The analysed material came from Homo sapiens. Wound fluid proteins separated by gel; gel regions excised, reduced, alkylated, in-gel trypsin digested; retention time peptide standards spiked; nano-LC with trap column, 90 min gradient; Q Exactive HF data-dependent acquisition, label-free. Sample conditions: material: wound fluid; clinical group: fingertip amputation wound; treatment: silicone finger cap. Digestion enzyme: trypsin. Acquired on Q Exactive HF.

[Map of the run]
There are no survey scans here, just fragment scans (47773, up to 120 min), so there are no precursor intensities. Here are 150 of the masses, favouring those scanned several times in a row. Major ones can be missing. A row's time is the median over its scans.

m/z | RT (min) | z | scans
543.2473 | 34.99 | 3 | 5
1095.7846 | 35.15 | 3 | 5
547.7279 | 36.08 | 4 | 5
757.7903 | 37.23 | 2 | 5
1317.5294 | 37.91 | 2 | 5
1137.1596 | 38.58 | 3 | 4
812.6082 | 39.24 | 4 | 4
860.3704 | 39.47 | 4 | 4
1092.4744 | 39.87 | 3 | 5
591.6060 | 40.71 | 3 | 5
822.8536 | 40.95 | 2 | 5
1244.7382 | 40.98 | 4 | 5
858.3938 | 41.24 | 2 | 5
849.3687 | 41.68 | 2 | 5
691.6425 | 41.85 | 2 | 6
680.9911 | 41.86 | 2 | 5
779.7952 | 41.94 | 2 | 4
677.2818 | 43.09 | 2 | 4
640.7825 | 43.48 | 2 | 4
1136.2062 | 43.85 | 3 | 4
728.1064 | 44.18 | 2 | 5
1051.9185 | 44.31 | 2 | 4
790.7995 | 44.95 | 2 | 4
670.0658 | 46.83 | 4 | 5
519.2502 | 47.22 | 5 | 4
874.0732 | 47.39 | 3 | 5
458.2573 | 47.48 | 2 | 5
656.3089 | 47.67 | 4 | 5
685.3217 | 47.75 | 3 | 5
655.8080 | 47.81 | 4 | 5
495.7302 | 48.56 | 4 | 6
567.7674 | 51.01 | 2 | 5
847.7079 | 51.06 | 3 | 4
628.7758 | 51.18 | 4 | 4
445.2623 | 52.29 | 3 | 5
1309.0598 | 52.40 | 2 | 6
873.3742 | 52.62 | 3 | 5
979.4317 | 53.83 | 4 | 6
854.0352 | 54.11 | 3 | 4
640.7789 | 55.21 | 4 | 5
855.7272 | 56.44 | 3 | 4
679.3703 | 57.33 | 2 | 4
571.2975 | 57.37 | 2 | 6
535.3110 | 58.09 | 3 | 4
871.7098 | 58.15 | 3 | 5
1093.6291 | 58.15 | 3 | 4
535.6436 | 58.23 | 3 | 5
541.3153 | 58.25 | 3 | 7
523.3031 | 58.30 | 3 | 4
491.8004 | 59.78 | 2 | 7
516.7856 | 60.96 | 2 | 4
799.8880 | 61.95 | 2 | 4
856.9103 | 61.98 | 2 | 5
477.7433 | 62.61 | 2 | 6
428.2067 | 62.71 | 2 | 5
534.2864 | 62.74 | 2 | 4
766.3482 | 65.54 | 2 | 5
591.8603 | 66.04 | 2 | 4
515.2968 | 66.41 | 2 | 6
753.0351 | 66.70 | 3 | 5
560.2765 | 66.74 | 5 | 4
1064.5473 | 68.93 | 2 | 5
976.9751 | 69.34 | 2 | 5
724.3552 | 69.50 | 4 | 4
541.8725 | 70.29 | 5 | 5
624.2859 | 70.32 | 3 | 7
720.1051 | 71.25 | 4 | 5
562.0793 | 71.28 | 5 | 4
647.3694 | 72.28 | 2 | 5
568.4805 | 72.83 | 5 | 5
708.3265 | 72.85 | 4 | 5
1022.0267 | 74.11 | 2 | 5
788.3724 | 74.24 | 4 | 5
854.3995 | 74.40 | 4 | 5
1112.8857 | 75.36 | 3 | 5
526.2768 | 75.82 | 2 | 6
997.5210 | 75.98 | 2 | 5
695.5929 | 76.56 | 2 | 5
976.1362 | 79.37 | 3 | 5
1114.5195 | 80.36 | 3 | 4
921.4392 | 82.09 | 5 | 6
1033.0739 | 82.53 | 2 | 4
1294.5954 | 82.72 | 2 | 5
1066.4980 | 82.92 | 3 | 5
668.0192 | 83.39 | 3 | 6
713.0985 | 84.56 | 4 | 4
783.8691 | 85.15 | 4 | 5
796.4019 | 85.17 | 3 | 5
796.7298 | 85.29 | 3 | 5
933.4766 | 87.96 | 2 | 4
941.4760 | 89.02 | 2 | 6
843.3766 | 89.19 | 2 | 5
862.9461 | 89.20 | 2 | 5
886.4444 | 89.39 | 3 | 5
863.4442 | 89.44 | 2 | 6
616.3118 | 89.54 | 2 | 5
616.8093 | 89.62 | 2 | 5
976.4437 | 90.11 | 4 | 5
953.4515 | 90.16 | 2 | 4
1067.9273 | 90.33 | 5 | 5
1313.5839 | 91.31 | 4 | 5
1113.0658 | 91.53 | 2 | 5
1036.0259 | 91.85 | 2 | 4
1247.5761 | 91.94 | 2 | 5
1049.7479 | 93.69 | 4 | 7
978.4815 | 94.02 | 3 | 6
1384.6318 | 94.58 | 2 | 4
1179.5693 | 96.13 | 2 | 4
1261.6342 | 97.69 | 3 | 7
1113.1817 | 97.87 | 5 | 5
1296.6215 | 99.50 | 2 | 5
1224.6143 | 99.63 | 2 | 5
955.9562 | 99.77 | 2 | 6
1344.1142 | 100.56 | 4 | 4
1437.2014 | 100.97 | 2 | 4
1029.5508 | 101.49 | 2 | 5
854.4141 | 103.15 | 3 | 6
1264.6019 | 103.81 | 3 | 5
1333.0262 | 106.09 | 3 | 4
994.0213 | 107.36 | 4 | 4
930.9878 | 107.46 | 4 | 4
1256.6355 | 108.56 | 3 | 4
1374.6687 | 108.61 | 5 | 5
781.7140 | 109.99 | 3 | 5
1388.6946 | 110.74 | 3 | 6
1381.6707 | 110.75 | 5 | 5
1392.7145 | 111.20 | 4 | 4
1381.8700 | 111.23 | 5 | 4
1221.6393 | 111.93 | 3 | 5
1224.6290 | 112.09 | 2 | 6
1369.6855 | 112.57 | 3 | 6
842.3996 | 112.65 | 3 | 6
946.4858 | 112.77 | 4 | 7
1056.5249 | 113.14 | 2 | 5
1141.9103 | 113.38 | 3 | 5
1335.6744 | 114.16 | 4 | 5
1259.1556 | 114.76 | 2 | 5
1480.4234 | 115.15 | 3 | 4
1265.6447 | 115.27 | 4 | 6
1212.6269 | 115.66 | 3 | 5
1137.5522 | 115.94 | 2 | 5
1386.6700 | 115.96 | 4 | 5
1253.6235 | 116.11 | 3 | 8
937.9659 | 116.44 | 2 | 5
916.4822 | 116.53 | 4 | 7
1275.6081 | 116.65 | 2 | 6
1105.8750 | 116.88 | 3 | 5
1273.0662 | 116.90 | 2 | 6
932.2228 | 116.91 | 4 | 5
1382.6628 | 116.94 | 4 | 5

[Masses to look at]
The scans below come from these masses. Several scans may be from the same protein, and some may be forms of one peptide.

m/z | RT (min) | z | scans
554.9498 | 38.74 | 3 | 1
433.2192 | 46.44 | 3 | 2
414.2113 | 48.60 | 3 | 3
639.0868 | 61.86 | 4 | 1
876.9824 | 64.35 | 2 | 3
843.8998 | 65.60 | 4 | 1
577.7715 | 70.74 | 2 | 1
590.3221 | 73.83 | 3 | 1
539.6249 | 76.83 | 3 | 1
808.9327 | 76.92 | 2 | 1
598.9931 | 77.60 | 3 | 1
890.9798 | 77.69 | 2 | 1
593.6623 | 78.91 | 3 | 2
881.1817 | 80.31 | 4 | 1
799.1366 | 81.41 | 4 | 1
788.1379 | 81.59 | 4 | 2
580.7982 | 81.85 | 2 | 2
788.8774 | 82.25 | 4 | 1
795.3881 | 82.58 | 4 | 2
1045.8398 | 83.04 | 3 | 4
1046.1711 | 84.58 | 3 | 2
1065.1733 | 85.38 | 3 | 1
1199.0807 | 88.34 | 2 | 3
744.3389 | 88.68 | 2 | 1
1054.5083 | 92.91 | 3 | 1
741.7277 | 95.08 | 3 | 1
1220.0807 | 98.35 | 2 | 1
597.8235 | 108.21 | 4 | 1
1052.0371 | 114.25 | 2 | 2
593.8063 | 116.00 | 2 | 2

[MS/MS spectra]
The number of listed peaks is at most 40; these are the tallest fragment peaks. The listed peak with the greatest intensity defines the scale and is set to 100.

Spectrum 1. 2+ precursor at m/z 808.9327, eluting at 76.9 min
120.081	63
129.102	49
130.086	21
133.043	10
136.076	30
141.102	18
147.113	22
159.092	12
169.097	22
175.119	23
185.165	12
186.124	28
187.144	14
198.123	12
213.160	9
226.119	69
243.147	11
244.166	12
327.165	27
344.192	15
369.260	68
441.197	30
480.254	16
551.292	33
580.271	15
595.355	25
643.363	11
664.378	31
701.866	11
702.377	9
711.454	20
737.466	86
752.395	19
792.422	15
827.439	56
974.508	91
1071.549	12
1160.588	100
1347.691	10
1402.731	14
Annotation: 175.119 y_1 +R; 480.254 y_4 +SAF; 551.292 y_5 +A; 664.378 y_6 +I; 827.439 y_7 +Y; 974.508 y_8 +F; 1160.588 y_9 +W; 1402.731 y_11 +GK[Carbamidomethyl]; 701.866 y_11++; 752.395 y_12++ +T; 187.144 a_2; 244.166 a_3; 243.147 internal-GK[Carbamidomethyl]; 344.192 internal-TGK[Carbamidomethyl]; 120.081 Imm-F; 136.076 Imm-Y; 159.092 Imm-W
Potential peptides:
* ITGK[Carbamidomethyl]WFYIASAFR: leaning, 75%

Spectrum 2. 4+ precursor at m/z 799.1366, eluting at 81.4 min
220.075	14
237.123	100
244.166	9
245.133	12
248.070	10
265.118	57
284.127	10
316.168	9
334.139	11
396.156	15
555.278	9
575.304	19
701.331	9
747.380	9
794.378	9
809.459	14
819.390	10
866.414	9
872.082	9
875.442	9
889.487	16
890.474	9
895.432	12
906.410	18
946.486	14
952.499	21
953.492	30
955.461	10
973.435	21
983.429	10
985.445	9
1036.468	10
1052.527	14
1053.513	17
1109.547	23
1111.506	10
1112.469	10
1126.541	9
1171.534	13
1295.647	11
Annotation: 575.304 y_5; 1052.527 y_9; 872.082 y_22+++; 265.118 b_2 +TY; 396.156 b_3 +M; 237.123 a_2; 316.168 internal-MLA; 334.139 internal-AFD
Potential peptides:
* TYMLAFDVNDEK[Carboxymethyl]NWGLSVYADKPETTK: doubtful, 30%

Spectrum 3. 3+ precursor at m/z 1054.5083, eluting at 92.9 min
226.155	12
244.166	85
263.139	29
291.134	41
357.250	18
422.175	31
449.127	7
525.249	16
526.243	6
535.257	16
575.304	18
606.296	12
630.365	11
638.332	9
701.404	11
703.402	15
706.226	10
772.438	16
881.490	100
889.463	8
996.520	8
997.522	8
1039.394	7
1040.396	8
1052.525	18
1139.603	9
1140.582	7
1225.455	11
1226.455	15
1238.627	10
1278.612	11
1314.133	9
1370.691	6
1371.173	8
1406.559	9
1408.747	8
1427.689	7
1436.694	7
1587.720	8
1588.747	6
Annotation: 575.304 y_5; 703.402 y_6 +K; 889.463 y_8 +AD; 1052.525 y_9 +Y; 1238.627 y_11 +SV; 1278.612 y_22++; 1314.133 y_23++ +A; 1370.691 y_24++ +L; 291.134 b_2 +[Delta:H(2)C(2)]-TY; 422.175 b_3 +M; 535.257 b_4 +L; 606.296 b_5 +A; 1427.689 y_25-NH3++; 263.139 a_2
Potential peptides:
* [Delta:H(2)C(2)]-TYMLAFDVNDEKNWGLSVYADKPETTK: doubtful, 35%

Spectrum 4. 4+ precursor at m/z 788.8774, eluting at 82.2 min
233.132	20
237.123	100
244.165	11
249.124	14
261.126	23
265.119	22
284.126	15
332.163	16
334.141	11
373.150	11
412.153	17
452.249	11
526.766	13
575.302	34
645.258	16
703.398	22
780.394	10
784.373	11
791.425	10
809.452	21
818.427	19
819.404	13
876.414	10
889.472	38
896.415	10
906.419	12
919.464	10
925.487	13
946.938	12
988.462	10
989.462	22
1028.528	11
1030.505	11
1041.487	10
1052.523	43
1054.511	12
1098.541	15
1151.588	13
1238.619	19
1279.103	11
Annotation: 575.302 y_5; 703.398 y_6 +K; 818.427 y_7 +D; 889.472 y_8 +A; 1052.523 y_9 +Y; 526.766 y_9++; 1151.588 y_10 +V; 1238.619 y_11 +S; 919.464 y_16++; 1041.487 y_18++ +DE; 1098.541 y_19++ +N; 1279.103 y_22++ +FDV; 265.119 b_2 +TY; 412.153 b_3 +M[Oxidation]; 237.123 a_2; 784.373 precursor-H2O++++; 233.132 internal-M[Oxidation]L-CO; 261.126 internal-M[Oxidation]L; 332.163 internal-M[Oxidation]LA; 334.141 internal-AFD
Potential peptides:
* TYM[Oxidation]LAFDVNDEKN[Deamidated]WGLSVYADKPETTK: leaning, 80%
* TYM[Oxidation]LAFDVN[Deamidated]DEKNWGLSVYADKPETTK: doubtful, 5%
The site of the modification is ambiguous.

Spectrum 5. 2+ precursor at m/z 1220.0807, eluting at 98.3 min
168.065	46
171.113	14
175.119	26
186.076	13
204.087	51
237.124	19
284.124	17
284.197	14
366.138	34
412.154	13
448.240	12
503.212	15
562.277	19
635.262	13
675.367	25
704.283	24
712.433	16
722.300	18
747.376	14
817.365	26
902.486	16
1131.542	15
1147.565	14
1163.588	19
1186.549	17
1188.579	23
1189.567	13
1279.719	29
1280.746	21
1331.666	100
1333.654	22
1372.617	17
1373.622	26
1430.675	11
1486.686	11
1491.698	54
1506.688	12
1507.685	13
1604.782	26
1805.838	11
Annotation: 1331.666 y_13; 1491.698 y_14 +C[Carbamidomethyl]; 1604.782 y_15 +L; 635.262 b_5; 722.300 b_6 +S; 503.212 b_4-H2O; 704.283 b_6-H2O; 817.365 b_7-H2O
Potential peptides:
* [Acetyl]-ETTFNSLLC[Carbamidomethyl]PSGGEVSEELSLK: doubtful, 35%

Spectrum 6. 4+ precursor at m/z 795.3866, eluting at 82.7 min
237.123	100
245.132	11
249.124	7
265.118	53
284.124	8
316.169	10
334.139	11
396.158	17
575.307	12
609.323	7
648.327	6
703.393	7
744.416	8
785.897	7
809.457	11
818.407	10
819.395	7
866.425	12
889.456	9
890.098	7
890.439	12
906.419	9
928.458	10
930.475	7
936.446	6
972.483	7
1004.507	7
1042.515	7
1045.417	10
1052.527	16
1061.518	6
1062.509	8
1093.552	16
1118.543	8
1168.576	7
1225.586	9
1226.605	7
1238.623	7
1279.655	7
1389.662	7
Annotation: 575.307 y_5; 703.393 y_6 +K; 889.456 y_8 +AD; 1052.527 y_9 +Y; 1238.623 y_11 +SV; 1062.509 y_18++; 1226.605 y_21++ +DVN; 928.458 y_24+++ +LAF; 265.118 b_2 +TY; 396.158 b_3 +M; 237.123 a_2; 245.132 internal-ML; 316.169 internal-MLA; 334.139 internal-AFD
Potential peptides:
* TYMLAFDVNDEK[Carbamyl]NWGLSVYADKPETTK: doubtful, 30%

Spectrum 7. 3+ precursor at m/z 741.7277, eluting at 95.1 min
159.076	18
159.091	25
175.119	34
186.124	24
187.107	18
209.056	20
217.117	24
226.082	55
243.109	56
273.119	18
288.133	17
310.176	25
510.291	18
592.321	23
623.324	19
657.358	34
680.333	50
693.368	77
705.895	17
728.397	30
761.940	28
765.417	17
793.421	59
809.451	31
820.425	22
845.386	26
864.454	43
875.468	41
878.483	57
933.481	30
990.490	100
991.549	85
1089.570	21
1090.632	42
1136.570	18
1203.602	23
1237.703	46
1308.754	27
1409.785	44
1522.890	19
Annotation: 175.119 y_1 +R; 592.321 y_5; 693.368 y_6 +T; 878.483 y_7 +K[Carbamidomethyl]; 1090.632 y_9 +VL; 1237.703 y_10 +F; 1308.754 y_11 +A; 1409.785 y_12 +T; 1522.890 y_13 +L; 761.940 y_13++; 243.109 b_2 +NQ; 226.082 b_2-NH3; 273.119 internal-GNT; 288.133 internal-TW; 159.091 Imm-W
Potential peptides:
* NQGNTWLTAFVLK[Carbamidomethyl]TFAQAR: fairly confident, 90%

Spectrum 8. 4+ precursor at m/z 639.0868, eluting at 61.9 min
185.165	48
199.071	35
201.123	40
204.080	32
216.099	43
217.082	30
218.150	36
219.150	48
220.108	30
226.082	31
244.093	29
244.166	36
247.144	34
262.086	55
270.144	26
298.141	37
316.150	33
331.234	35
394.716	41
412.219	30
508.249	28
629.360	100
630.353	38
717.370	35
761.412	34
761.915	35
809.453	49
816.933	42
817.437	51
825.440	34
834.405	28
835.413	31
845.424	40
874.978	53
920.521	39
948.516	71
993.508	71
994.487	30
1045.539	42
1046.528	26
Annotation: 629.360 y_6; 920.521 y_8 +YK; 761.412 y_13++; 825.440 y_14++ +Q; 874.978 y_15++ +V; 948.516 y_16++ +F; 244.093 b_2 +NE; 816.933 y_14-NH3++; 226.082 b_2-H2O; 216.099 a_2; 298.141 internal-DSL-H2O; 316.150 internal-DSL; 761.915 y_13++ iso1; 817.437 y_14-NH3++ iso1
Potential peptides:
* NEDSLVFVQTDK[Carbamidomethyl]SIYKPGQTVK: doubtful, 25%
* NEDSLVFVQTD[Carbamidomethyl]KSIYKPGQTVK: doubtful, 10%
The site of the modification is ambiguous.

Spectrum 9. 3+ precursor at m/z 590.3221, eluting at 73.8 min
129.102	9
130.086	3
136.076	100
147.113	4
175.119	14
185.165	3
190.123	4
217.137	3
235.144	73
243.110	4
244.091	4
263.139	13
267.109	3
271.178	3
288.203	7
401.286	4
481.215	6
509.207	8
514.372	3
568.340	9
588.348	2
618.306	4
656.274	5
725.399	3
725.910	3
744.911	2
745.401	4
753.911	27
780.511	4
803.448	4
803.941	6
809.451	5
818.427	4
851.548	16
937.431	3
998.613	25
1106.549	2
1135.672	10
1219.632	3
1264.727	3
Annotation: 175.119 y_1 +R; 288.203 y_2 +L; 401.286 y_3 +I; 514.372 y_4 +L; 780.511 y_6 +H[Oxidation]L; 851.548 y_7 +A; 998.613 y_8 +F; 1135.672 y_9 +H; 568.340 y_9++; 1264.727 y_10 +E; 725.399 y_12++ +GQ; 753.911 y_13++ +G; 803.448 y_14++ +V; 263.139 b_2 +YV; 271.178 y_2-NH3; 744.911 y_13-H2O++; 745.401 y_13-NH3++; 235.144 a_2; 243.110 internal-GGQ; 267.109 internal-EH; 136.076 Imm-Y
Potential peptides:
* YVGGQEHFAH[Oxidation]LLILR: leaning, 75%

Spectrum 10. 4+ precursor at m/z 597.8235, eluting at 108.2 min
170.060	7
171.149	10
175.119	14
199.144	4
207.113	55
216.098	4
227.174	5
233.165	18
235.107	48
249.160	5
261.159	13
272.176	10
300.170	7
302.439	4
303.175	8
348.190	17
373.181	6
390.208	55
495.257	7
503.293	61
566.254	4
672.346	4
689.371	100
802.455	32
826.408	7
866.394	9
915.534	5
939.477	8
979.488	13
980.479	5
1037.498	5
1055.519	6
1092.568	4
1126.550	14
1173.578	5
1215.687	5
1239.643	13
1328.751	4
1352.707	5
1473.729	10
Annotation: 175.119 y_1 +R; 303.175 y_2 +Q; 390.208 y_3 +S; 503.293 y_4 +L; 689.371 y_5 +W; 802.455 y_6 +I; 915.534 y_7 +L; 1215.687 y_10 +TQA; 1328.751 y_11 +I; 235.107 b_2 +AY; 348.190 b_3 +I; 495.257 b_4 +F; 1173.578 b_10; 1473.729 b_13 +TQA; 373.181 y_3-NH3; 672.346 y_5-NH3; 207.113 a_2; 216.098 internal-SQ; 227.174 internal-LI; 233.165 internal-IF-CO; 261.159 internal-IF; 272.176 internal-IW-CO; 300.170 internal-IW
Potential peptides:
* AYIFIDEAHITQALIWLSQR: confident, 99%

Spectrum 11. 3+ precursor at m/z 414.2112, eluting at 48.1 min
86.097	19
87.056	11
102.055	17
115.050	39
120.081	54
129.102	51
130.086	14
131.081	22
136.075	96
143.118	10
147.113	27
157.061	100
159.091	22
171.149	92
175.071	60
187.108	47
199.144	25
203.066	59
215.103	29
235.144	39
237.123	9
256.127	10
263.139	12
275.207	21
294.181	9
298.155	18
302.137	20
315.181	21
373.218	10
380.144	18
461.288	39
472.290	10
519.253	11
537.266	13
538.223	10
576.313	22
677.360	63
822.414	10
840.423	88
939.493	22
Annotation: 147.113 y_1 +K; 275.207 y_2 +K; 461.288 y_3 +W; 576.313 y_4 +D; 677.360 y_5 +T; 840.423 y_6 +Y; 939.493 y_7 +V; 203.066 b_2 +SD; 302.137 b_3 +V; 129.102 y_1-H2O; 130.086 y_1-NH3; 822.414 y_6-H2O; 175.071 a_2; 171.149 internal-VV-CO; 187.108 internal-DV-CO; 199.144 internal-VV; 215.103 internal-DV; 235.144 internal-VY-CO; 263.139 internal-VY; 315.181 internal-WK; 380.144 internal-YTD; 136.075 Imm-Y; 159.091 Imm-W
Potential peptides:
* SDVVYTDWKK: confident, 99%

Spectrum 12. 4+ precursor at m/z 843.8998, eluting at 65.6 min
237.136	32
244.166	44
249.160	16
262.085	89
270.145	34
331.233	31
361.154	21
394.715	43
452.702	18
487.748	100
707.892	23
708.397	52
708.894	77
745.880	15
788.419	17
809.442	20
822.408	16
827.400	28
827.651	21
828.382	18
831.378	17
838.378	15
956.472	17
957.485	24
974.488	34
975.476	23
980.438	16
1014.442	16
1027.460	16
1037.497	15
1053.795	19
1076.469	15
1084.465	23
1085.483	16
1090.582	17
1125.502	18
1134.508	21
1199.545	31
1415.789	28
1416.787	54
Annotation: none
Potential peptides: not identified

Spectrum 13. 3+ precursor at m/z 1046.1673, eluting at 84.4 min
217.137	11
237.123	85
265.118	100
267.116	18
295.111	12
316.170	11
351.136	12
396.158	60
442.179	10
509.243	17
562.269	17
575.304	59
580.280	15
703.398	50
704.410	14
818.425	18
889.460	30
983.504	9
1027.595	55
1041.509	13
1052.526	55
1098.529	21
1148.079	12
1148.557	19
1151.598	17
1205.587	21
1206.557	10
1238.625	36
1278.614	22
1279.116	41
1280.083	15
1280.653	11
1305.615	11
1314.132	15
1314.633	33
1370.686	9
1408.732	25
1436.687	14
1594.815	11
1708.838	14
Annotation: 575.304 y_5; 703.398 y_6 +K; 818.425 y_7 +D; 889.460 y_8 +A; 1052.526 y_9 +Y; 1151.598 y_10 +V; 1238.625 y_11 +S; 1408.732 y_13 +GL; 1594.815 y_14 +W; 1708.838 y_15 +N; 983.504 y_17++ +EK; 1098.529 y_19++ +N[Deamidated]D; 1279.116 y_22++ +FDV; 1314.633 y_23++ +A; 1436.687 y_25++ +ML; 265.118 b_2 +TY; 396.158 b_3 +M; 509.243 b_4 +L; 580.280 b_5 +A; 1305.615 y_23-H2O++; 562.269 b_5-H2O; 237.123 a_2; 267.116 internal-YM-CO; 295.111 internal-YM; 316.170 internal-MLA
Potential peptides:
* TYMLAFDVN[Deamidated]DEKNWGLSVYADKPETTK: leaning, 65%
* TYMLAFDVNDEKN[Deamidated]WGLSVYADKPETTK: doubtful, 20%
The site of the modification is ambiguous.

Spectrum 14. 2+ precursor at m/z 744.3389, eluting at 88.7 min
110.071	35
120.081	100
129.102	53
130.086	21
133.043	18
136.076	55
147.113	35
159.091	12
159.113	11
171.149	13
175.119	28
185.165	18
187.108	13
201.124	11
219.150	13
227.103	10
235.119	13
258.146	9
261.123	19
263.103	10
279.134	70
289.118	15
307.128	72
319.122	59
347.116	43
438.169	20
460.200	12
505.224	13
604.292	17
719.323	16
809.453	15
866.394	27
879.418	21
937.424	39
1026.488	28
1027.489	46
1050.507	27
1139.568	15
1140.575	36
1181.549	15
Annotation: 147.113 y_1 +K; 505.224 y_4 +NDE; 604.292 y_5 +V; 719.323 y_6 +D; 866.394 y_7 +F; 937.424 y_8 +A; 1050.507 y_9 +L; 1181.549 y_10 +M; 307.128 b_2 +[Acetyl]-TY; 438.169 b_3 +M; 129.102 y_1-H2O; 130.086 y_1-NH3; 258.146 y_2-H2O; 289.118 b_2-H2O; 279.134 a_2; 263.103 internal-FD; 120.081 Imm-F; 136.076 Imm-Y
Potential peptides:
* [Acetyl]-TYMLAFDVNDEK: leaning, 80%

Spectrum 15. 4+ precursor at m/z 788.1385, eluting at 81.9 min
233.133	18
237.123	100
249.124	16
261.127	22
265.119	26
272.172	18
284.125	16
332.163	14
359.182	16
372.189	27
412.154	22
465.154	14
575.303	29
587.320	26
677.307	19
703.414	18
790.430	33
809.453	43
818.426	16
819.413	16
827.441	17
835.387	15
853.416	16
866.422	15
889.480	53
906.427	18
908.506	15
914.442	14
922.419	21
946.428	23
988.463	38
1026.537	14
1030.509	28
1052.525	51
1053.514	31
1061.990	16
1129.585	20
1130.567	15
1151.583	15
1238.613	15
Annotation: none
Potential peptides: unassigned

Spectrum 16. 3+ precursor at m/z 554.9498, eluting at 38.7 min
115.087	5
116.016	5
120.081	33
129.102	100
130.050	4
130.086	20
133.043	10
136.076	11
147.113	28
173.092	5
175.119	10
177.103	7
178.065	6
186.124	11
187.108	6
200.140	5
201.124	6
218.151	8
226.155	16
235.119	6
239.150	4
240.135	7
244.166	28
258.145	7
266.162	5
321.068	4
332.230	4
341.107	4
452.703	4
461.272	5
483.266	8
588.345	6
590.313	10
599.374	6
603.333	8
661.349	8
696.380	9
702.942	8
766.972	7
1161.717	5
Annotation: 147.113 y_1 +K; 244.166 y_2 +P; 603.333 y_9++; 696.380 y_11++ +SV; 129.102 y_1-H2O; 130.086 y_1-NH3; 226.155 y_2-H2O; 341.107 b_3-H2O; 130.050 a_1
Potential peptides:
* [Acetyl]-DNSVHWERPQKPK: tentative, 40%

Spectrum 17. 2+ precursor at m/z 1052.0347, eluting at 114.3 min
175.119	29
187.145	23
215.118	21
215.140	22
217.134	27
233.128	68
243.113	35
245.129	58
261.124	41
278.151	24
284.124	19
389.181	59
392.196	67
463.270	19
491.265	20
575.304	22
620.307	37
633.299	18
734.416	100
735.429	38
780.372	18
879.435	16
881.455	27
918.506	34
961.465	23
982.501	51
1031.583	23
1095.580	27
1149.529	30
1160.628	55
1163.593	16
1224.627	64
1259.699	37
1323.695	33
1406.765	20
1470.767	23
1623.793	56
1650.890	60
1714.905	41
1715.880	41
Annotation: 175.119 y_1 +R; 734.416 y_6; 881.455 y_7 +M[Oxidation]; 982.501 y_8 +T; 1095.580 y_9 +L; 1224.627 y_10 +E; 1323.695 y_11 +V; 1470.767 y_12 +F; 1714.905 y_14 +PF; 261.124 b_2 +[Acetyl]-AF; 389.181 b_3 +Q; 633.299 b_5 +PF; 780.372 b_6 +F; 879.435 b_7 +V; 918.506 y_8-CH4SO; 1031.583 y_9-CH4SO; 1160.628 y_10-CH4SO; 1259.699 y_11-CH4SO; 1406.765 y_12-CH4SO; 1650.890 y_14-CH4SO; 243.113 b_2-H2O; 233.128 a_2; 187.145 internal-LT-CO; 215.140 internal-LT; 217.134 internal-PF-CO; 245.129 internal-PF; 392.196 internal-PFF; 491.265 internal-PFFV; 620.307 internal-PFFVE
Potential peptides:
* [Acetyl]-AFQPFFVELTM[Oxidation]PYSVIR: fairly confident, 90%

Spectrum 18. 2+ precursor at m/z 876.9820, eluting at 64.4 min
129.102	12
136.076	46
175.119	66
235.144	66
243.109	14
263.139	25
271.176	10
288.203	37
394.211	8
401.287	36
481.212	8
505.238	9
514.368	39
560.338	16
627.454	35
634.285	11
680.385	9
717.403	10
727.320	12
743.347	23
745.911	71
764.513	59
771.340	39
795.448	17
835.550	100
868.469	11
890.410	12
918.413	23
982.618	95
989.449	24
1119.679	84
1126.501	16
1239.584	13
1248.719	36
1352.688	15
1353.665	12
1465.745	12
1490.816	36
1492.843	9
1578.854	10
Annotation: 175.119 y_1 +R; 288.203 y_2 +L; 401.287 y_3 +I; 514.368 y_4 +L; 627.454 y_5 +L; 764.513 y_6 +H; 835.550 y_7 +A; 982.618 y_8 +F; 1119.679 y_9 +H; 560.338 y_9++; 1248.719 y_10 +E; 717.403 y_12++ +GQ; 1490.816 y_13 +G; 745.911 y_13++; 795.448 y_14++ +V; 263.139 b_2 +YV; 505.238 b_5 +GGQ; 634.285 b_6 +E; 771.340 b_7 +H; 918.413 b_8 +F; 989.449 b_9 +A; 1126.501 b_10 +H; 1239.584 b_11 +L; 1352.688 b_12 +L; 1465.745 b_13 +I; 1578.854 b_14 +L; 271.176 y_2-NH3; 680.385 y_11-NH3++; 235.144 a_2; 743.347 a_7; 890.410 a_8; 868.469 precursor-NH3++; 243.109 internal-GGQ; 136.076 Imm-Y
Potential peptides:
* YVGGQEHFAHLLILR: confident, 99%

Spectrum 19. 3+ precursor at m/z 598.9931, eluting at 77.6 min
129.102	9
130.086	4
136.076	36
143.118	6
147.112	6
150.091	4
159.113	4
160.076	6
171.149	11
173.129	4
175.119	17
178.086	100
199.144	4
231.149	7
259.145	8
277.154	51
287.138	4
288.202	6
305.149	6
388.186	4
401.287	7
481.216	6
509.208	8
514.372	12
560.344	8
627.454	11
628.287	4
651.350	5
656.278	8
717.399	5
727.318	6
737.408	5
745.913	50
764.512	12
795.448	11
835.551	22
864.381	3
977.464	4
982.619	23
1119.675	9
Relative to scan 18, this peptide measures about 42.01 Da heavier. Recurring here: scan 18's y_6, y_7, y_8, y_9, y_9++, y_12++, y_13++ and y_14++. Moved by the same mass: that scan's b_2 to 305.149.
Annotation: 175.119 y_1 +R; 288.202 y_2 +L; 401.287 y_3 +I; 514.372 y_4 +L; 627.454 y_5 +L; 764.512 y_6 +H; 835.551 y_7 +A; 982.619 y_8 +F; 1119.675 y_9 +H; 560.344 y_9++; 717.399 y_12++ +GQE; 745.913 y_13++ +G; 795.448 y_14++ +V; 305.149 b_2 +[Acetyl]-YV; 737.408 y_13-NH3++; 287.138 b_2-H2O; 178.086 a_1; 277.154 a_2; 136.076 Imm-Y
Potential peptides:
* [Acetyl]-YVGGQEHFAHLLILR: fairly confident, 85%

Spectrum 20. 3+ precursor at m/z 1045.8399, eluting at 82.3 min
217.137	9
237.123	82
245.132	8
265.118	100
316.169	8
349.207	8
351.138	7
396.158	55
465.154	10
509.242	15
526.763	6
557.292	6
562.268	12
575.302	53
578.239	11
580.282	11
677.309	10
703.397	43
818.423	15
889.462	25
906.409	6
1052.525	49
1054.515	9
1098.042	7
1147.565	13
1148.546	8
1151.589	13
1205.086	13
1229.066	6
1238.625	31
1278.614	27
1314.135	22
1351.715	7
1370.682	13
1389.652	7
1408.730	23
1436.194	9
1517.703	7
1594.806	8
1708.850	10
Annotation: 349.207 y_3 +TTK; 575.302 y_5 +PE; 703.397 y_6 +K; 818.423 y_7 +D; 889.462 y_8 +A; 1052.525 y_9 +Y; 526.763 y_9++; 1151.589 y_10 +V; 1238.625 y_11 +S; 1351.715 y_12 +L; 1408.730 y_13 +G; 1594.806 y_14 +W; 1708.850 y_15 +N; 1098.042 y_19++; 1147.565 y_20++ +V; 1205.086 y_21++ +D; 1278.614 y_22++ +F; 1314.135 y_23++ +A; 1370.682 y_24++ +L; 1436.194 y_25++ +M; 265.118 b_2 +TY; 396.158 b_3 +M; 509.242 b_4 +L; 580.282 b_5 +A; 557.292 y_5-H2O; 562.268 b_5-H2O; 237.123 a_2; 217.137 internal-ML-CO; 245.132 internal-ML; 316.169 internal-MLA
Potential peptides:
* TYMLAFDVNDEKNWGLSVYADKPETTK: confident, 99%

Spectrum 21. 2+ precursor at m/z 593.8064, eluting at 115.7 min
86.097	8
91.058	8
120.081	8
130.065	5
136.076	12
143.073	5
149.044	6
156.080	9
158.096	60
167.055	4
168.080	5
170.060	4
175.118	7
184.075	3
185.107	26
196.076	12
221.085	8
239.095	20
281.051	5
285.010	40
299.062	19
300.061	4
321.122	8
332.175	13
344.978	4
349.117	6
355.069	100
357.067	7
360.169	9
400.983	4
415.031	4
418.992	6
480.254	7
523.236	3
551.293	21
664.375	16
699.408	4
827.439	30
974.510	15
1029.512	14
Annotation: 175.118 y_1 +R; 480.254 y_4 +SAF; 551.293 y_5 +A; 664.375 y_6 +I; 827.439 y_7 +Y; 974.510 y_8 +F; 360.169 b_2 +[Delta:H(2)C(2)]-WF; 523.236 b_3 +Y; 185.107 a_1; 332.175 a_2; 86.097 Imm-L/I; 120.081 Imm-F; 136.076 Imm-Y
Potential peptides:
* [Delta:H(2)C(2)]-WFYIASAFR: fairly confident, 85%

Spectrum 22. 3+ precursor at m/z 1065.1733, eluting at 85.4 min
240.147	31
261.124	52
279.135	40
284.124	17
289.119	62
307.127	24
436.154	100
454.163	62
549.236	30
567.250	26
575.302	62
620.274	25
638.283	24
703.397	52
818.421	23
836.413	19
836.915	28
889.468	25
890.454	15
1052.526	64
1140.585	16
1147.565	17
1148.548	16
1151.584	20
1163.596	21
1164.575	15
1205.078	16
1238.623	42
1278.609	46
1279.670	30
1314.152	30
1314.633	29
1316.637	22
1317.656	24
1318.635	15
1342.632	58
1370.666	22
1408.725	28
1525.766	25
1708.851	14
Relative to scan 20, the neutral mass is about 58.00 Da heavier. Shared peaks include that scan's y_10, y_11, y_13, y_15, y_20++, y_21++, y_22++ and y_24++. Moved by the same mass: that scan's b_3 to 454.163, b_4 to 567.250, b_5 to 638.283.
Annotation: 575.302 y_5; 703.397 y_6 +K; 818.421 y_7 +D; 889.468 y_8 +A; 1052.526 y_9 +Y; 1151.584 y_10 +V; 1238.623 y_11 +S; 1408.725 y_13 +GL; 1708.851 y_15 +NW; 1147.565 y_20++; 1205.078 y_21++ +D; 1278.609 y_22++ +F; 1370.666 y_24++ +LA; 307.127 b_2 +[Acetyl]-TY; 454.163 b_3 +M[Oxidation]; 567.250 b_4 +L; 638.283 b_5 +A; 289.119 b_2-H2O; 436.154 b_3-H2O; 549.236 b_4-H2O; 620.274 b_5-H2O; 279.135 a_2; 261.124 internal-M[Oxidation]L
Potential peptides:
* [Acetyl]-TYM[Oxidation]LAFDVNDEKNWGLSVYADKPETTK: leaning, 80%

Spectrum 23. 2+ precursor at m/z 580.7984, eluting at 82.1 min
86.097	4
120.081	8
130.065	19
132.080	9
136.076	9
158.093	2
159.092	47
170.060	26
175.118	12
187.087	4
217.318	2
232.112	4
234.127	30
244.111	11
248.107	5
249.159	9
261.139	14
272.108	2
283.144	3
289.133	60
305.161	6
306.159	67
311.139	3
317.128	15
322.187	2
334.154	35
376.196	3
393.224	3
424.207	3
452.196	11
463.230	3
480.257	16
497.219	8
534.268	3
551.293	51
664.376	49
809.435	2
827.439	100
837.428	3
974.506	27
Relative to scan 21, this peptide measures about 26.02 Da lighter. Recurring here: that scan's y_1, y_4, y_5, y_6, y_7 and y_8. Moved by the same mass: that scan's b_2 to 334.154, b_3 to 497.219.
Annotation: 175.118 y_1 +R; 322.187 y_2 +F; 393.224 y_3 +A; 480.257 y_4 +S; 551.293 y_5 +A; 664.376 y_6 +I; 827.439 y_7 +Y; 974.506 y_8 +F; 334.154 b_2 +WF; 497.219 b_3 +Y; 158.093 y_1-NH3; 305.161 y_2-NH3; 376.196 y_3-NH3; 463.230 y_4-NH3; 534.268 y_5-NH3; 809.435 y_7-H2O; 306.159 a_2; 283.144 internal-FY-CO; 311.139 internal-FY; 86.097 Imm-L/I; 120.081 Imm-F; 136.076 Imm-Y; 159.092 Imm-W
Potential peptides:
* WFYIASAFR: confident, 99%

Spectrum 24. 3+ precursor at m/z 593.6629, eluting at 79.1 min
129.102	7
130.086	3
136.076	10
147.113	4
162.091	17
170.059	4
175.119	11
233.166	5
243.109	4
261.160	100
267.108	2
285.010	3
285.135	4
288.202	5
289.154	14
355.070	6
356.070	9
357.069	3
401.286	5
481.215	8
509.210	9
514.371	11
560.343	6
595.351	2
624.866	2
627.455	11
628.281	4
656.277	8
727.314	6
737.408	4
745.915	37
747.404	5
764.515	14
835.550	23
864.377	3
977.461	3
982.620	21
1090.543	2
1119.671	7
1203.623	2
Against scan 18, this peptide measures about 26.02 Da heavier. Recurring here: scan 18's y_4, y_5, y_6, y_7, y_8, y_9, y_9++ and y_13++. Shifted by that mass: scan 18's b_2 to 289.154.
Annotation: 175.119 y_1 +R; 288.202 y_2 +L; 401.286 y_3 +I; 514.371 y_4 +L; 627.455 y_5 +L; 764.515 y_6 +H; 835.550 y_7 +A; 982.620 y_8 +F; 1119.671 y_9 +H; 560.343 y_9++; 624.866 y_10++ +E; 745.915 y_13++ +GGQ; 289.154 b_2 +[Delta:H(2)C(2)]-YV; 737.408 y_13-NH3++; 162.091 a_1; 261.160 a_2; 243.109 internal-GGQ; 267.108 internal-EH; 285.135 internal-HF; 136.076 Imm-Y
Potential peptides:
* [Delta:H(2)C(2)]-YVGGQEHFAHLLILR: leaning, 80%

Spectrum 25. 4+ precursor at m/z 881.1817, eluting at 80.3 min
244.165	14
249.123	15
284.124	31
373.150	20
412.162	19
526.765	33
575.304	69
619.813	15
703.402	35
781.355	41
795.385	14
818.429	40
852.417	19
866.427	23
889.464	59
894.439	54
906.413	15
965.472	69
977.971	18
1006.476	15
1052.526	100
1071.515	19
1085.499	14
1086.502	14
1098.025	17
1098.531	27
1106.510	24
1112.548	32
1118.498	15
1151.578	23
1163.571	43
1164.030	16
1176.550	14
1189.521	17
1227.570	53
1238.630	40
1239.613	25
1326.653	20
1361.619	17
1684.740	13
Annotation: 575.304 y_5; 703.402 y_6 +K; 818.429 y_7 +D; 889.464 y_8 +A; 1052.526 y_9 +Y; 526.765 y_9++; 1151.578 y_10 +V; 1238.630 y_11 +S; 619.813 y_11++; 1071.515 b_9; 1326.653 y_23-NH3++
Potential peptides:
* DTKTYMLAFDVNDEK[Trimethyl]NWGLSVYADKPETTK: doubtful, 20%
* DTK[Trimethyl]TYMLAFDVNDEKNWGLSVYADKPETTK: doubtful, 15%
The site of the modification is ambiguous.

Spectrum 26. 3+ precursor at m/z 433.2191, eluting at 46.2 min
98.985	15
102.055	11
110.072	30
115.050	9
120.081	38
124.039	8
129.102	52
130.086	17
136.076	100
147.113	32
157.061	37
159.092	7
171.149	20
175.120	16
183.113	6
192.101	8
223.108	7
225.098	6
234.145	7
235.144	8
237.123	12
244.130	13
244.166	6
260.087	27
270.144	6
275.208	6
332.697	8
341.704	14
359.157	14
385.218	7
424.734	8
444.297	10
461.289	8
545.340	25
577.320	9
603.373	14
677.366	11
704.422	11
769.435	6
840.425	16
Annotation: 147.113 y_1 +K; 275.208 y_2 +K; 461.289 y_3 +W; 677.366 y_5 +TD; 840.425 y_6 +Y; 260.087 b_2 +[Carbamidomethyl]-SD; 359.157 b_3 +V; 129.102 y_1-H2O; 130.086 y_1-NH3; 136.076 Imm-Y; 159.092 Imm-W
Potential peptides:
* [Carbamidomethyl]-SDVVYTDWKK: tentative, 40%
* SD[Carbamidomethyl]VVYTDWKK: doubtful, 30%
The site of the modification is ambiguous.

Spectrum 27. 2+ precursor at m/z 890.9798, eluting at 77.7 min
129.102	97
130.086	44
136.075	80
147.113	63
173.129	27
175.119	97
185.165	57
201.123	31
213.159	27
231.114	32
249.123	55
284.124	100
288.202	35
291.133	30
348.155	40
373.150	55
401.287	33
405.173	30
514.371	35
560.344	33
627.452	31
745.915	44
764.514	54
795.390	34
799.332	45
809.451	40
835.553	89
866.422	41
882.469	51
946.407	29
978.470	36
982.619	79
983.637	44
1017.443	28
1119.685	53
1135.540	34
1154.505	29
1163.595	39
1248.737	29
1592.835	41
Relative to scan 18, the neutral mass is about 28.00 Da heavier. Recurring here: that scan's y_5, y_6, y_7, y_8, y_9, y_9++, y_10 and y_13++. Shifted by that mass: that scan's b_2 to 291.133, b_7 to 799.332, b_8 to 946.407, b_9 to 1017.443, b_10 to 1154.505.
Annotation: 175.119 y_1 +R; 288.202 y_2 +L; 401.287 y_3 +I; 514.371 y_4 +L; 627.452 y_5 +L; 764.514 y_6 +H; 835.553 y_7 +A; 982.619 y_8 +F; 1119.685 y_9 +H; 560.344 y_9++; 1248.737 y_10 +E; 745.915 y_13++ +GGQ; 291.133 b_2 +[Formyl]-YV; 348.155 b_3 +G; 405.173 b_4 +G; 799.332 b_7 +QEH; 946.407 b_8 +F; 1017.443 b_9 +A; 1154.505 b_10 +H; 882.469 precursor-NH3++; 136.075 Imm-Y
Potential peptides:
* [Formyl]-YVGGQEHFAHLLILR: fairly confident, 85%

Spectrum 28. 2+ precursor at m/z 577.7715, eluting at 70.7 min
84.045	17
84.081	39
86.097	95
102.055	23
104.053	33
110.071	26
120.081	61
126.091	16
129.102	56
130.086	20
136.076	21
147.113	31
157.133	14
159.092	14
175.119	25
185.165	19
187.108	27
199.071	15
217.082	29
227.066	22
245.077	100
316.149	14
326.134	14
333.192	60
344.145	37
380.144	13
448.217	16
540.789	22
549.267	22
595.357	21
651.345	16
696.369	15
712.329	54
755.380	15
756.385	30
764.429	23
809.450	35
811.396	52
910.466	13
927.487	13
Annotation: 147.113 y_1 +K; 333.192 y_2 +W; 448.217 y_3 +D; 549.267 y_4 +T; 712.329 y_5 +Y; 811.396 y_6 +V; 910.466 y_7 +V; 245.077 b_2 +[Acetyl]-SD; 344.145 b_3 +V; 129.102 y_1-H2O; 130.086 y_1-NH3; 227.066 b_2-H2O; 326.134 b_3-H2O; 102.055 a_1; 217.082 a_2; 316.149 a_3; 380.144 internal-YTD; 84.081 Imm-K-NH3; 136.076 Imm-Y; 159.092 Imm-W
Potential peptides:
* [Acetyl]-SDVVYTDWK: fairly confident, 85%

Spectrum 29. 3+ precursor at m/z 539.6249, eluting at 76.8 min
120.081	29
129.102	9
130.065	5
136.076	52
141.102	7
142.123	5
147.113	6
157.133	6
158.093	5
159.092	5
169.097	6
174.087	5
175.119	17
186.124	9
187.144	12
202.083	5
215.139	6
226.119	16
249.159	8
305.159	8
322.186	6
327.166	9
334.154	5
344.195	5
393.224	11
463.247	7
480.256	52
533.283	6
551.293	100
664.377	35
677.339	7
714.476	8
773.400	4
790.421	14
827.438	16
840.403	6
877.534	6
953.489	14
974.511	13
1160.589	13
Against scan 23, this peptide measures about 456.27 Da heavier. Shared peaks include scan 23's y_1, y_2, y_3, y_4, y_5, y_6, y_7 and y_8. Moved by the same mass: scan 23's b_2 to 790.421 (b_6 here), b_3 to 953.489 (b_7 here).
Annotation: 175.119 y_1 +R; 322.186 y_2 +F; 393.224 y_3 +A; 480.256 y_4 +S; 551.293 y_5 +A; 664.377 y_6 +I; 827.438 y_7 +Y; 974.511 y_8 +F; 1160.589 y_9 +W; 215.139 b_2 +IT; 790.421 b_6; 953.489 b_7 +Y; 158.093 y_1-NH3; 305.159 y_2-NH3; 533.283 y_5-H2O; 773.400 b_6-NH3; 187.144 a_2; 334.154 internal-WF; 344.195 internal-TGK[Carbamidomethyl]; 120.081 Imm-F; 136.076 Imm-Y; 159.092 Imm-W
Potential peptides:
* ITGK[Carbamidomethyl]WFYIASAFR: leaning, 65%
* [Carbamidomethyl]-ITGKWFYIASAFR: doubtful, 10%
The site of the modification is ambiguous.

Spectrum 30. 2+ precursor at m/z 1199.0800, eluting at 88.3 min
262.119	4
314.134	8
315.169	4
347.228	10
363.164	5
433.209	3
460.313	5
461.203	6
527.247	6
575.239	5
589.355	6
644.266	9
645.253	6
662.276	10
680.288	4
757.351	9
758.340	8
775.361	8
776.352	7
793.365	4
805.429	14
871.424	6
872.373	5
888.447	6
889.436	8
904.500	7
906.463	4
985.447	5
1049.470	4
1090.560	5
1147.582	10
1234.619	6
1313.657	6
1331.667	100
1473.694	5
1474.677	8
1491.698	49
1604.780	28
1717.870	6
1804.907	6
Annotation: 347.228 y_3 +SLK; 460.313 y_4 +L; 589.355 y_5 +E; 805.429 y_7 +SE; 904.500 y_8 +V; 1090.560 y_10 +GE; 1147.582 y_11 +G; 1234.619 y_12 +S; 1331.667 y_13 +P; 1491.698 y_14 +C[Carbamidomethyl]; 1604.780 y_15 +L; 1717.870 y_16 +L; 1804.907 y_17 +S; 680.288 b_6; 793.365 b_7 +L; 906.463 b_8 +L; 1313.657 y_13-H2O; 1473.694 y_14-H2O; 1474.677 y_14-NH3; 314.134 b_3-H2O; 461.203 b_4-H2O; 662.276 b_6-H2O; 775.361 b_7-H2O; 776.352 b_7-NH3; 888.447 b_8-H2O; 889.436 b_8-NH3; 1049.470 b_9-NH3; 262.119 internal-FN; 315.169 internal-NSL; 363.164 internal-TFN; 527.247 internal-PSGGEV
Potential peptides:
* ETTFNSLLC[Carbamidomethyl]PSGGEVSEELSLK: confident, 99%

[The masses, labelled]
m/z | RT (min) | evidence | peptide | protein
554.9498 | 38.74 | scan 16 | [Acetyl]-DNSVHWERPQKPK (only a guess) | A2M, if the peptide is right
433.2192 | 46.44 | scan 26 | [Carbamidomethyl]-SDVVYTDWKK (only a guess) | ORM1, if the peptide is right
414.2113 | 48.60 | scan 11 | SDVVYTDWKK | ORM1
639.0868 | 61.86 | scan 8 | NEDSLVFVQTDK[Carbamidomethyl]SIYKPGQTVK (only a guess) | A2M, if the peptide is right
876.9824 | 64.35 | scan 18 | YVGGQEHFAHLLILR | ORM1
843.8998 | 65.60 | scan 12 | unknown | -
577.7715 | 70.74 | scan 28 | [Acetyl]-SDVVYTDWK | ORM1
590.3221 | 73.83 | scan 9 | YVGGQEHFAH[Oxidation]LLILR (uncertain) | ORM1, if the peptide is right
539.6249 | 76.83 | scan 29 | ITGK[Carbamidomethyl]WFYIASAFR (uncertain) | ORM1 (or a close relative), if the peptide is right
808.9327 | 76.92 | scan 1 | ITGK[Carbamidomethyl]WFYIASAFR (uncertain) | ORM1 (or a close relative), if the peptide is right
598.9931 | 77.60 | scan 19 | [Acetyl]-YVGGQEHFAHLLILR | ORM1
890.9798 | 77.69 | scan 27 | [Formyl]-YVGGQEHFAHLLILR | ORM1
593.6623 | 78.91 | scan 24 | [Delta:H(2)C(2)]-YVGGQEHFAHLLILR (uncertain) | ORM1, if the peptide is right
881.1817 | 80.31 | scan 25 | DTKTYMLAFDVNDEK[Trimethyl]NWGLSVYADKPETTK (only a guess) | ORM1, if the peptide is right
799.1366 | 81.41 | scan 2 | TYMLAFDVNDEK[Carboxymethyl]NWGLSVYADKPETTK (only a guess) | ORM1, if the peptide is right
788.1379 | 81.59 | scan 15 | unknown | -
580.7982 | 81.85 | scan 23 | WFYIASAFR | ORM1 (or a close relative)
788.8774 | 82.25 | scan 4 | TYM[Oxidation]LAFDVNDEKN[Deamidated]WGLSVYADKPETTK (site uncertain) | ORM1
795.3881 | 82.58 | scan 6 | TYMLAFDVNDEK[Carbamyl]NWGLSVYADKPETTK (only a guess) | ORM1, if the peptide is right
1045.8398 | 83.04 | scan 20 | TYMLAFDVNDEKNWGLSVYADKPETTK | ORM1
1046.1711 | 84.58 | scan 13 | TYMLAFDVN[Deamidated]DEKNWGLSVYADKPETTK (site uncertain) | ORM1
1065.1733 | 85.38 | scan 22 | [Acetyl]-TYM[Oxidation]LAFDVNDEKNWGLSVYADKPETTK (uncertain) | ORM1, if the peptide is right
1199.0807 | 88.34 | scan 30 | ETTFNSLLC[Carbamidomethyl]PSGGEVSEELSLK | A2M
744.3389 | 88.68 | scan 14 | [Acetyl]-TYMLAFDVNDEK (uncertain) | ORM1, if the peptide is right
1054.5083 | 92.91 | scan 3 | [Delta:H(2)C(2)]-TYMLAFDVNDEKNWGLSVYADKPETTK (only a guess) | ORM1, if the peptide is right
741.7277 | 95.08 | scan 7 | NQGNTWLTAFVLK[Carbamidomethyl]TFAQAR | A2M (or a close relative)
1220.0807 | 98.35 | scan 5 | [Acetyl]-ETTFNSLLC[Carbamidomethyl]PSGGEVSEELSLK (only a guess) | A2M, if the peptide is right
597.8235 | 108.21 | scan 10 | AYIFIDEAHITQALIWLSQR | A2M
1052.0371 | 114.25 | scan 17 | [Acetyl]-AFQPFFVELTM[Oxidation]PYSVIR | A2M (or a close relative)
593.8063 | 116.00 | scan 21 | [Delta:H(2)C(2)]-WFYIASAFR | ORM1 (or a close relative)

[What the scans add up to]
- Scans 4, 11, 13, 18, 19, 20, 21, 23, 27 and 28: 5 peptides of Alpha-1-acid glycoprotein 1 (ORM1, P02763). These scans cover residues 43-51, 109-123, 127-153 and 171-180 of its 201 residues. 1 of the peptides could also come from a close relative. Scans 1, 2, 3, 6, 9, 14, 22, 24, 25, 26 and 29 may belong here too.
- Scans 7, 10, 17 and 30: 4 peptides of Alpha-2-macroglobulin (A2M, P01023). These scans cover residues 788-804, 913-934 and 1035-1073 of its 1474 residues. 2 of the peptides could also come from a close relative. Scans 5, 8 and 16 may belong here too.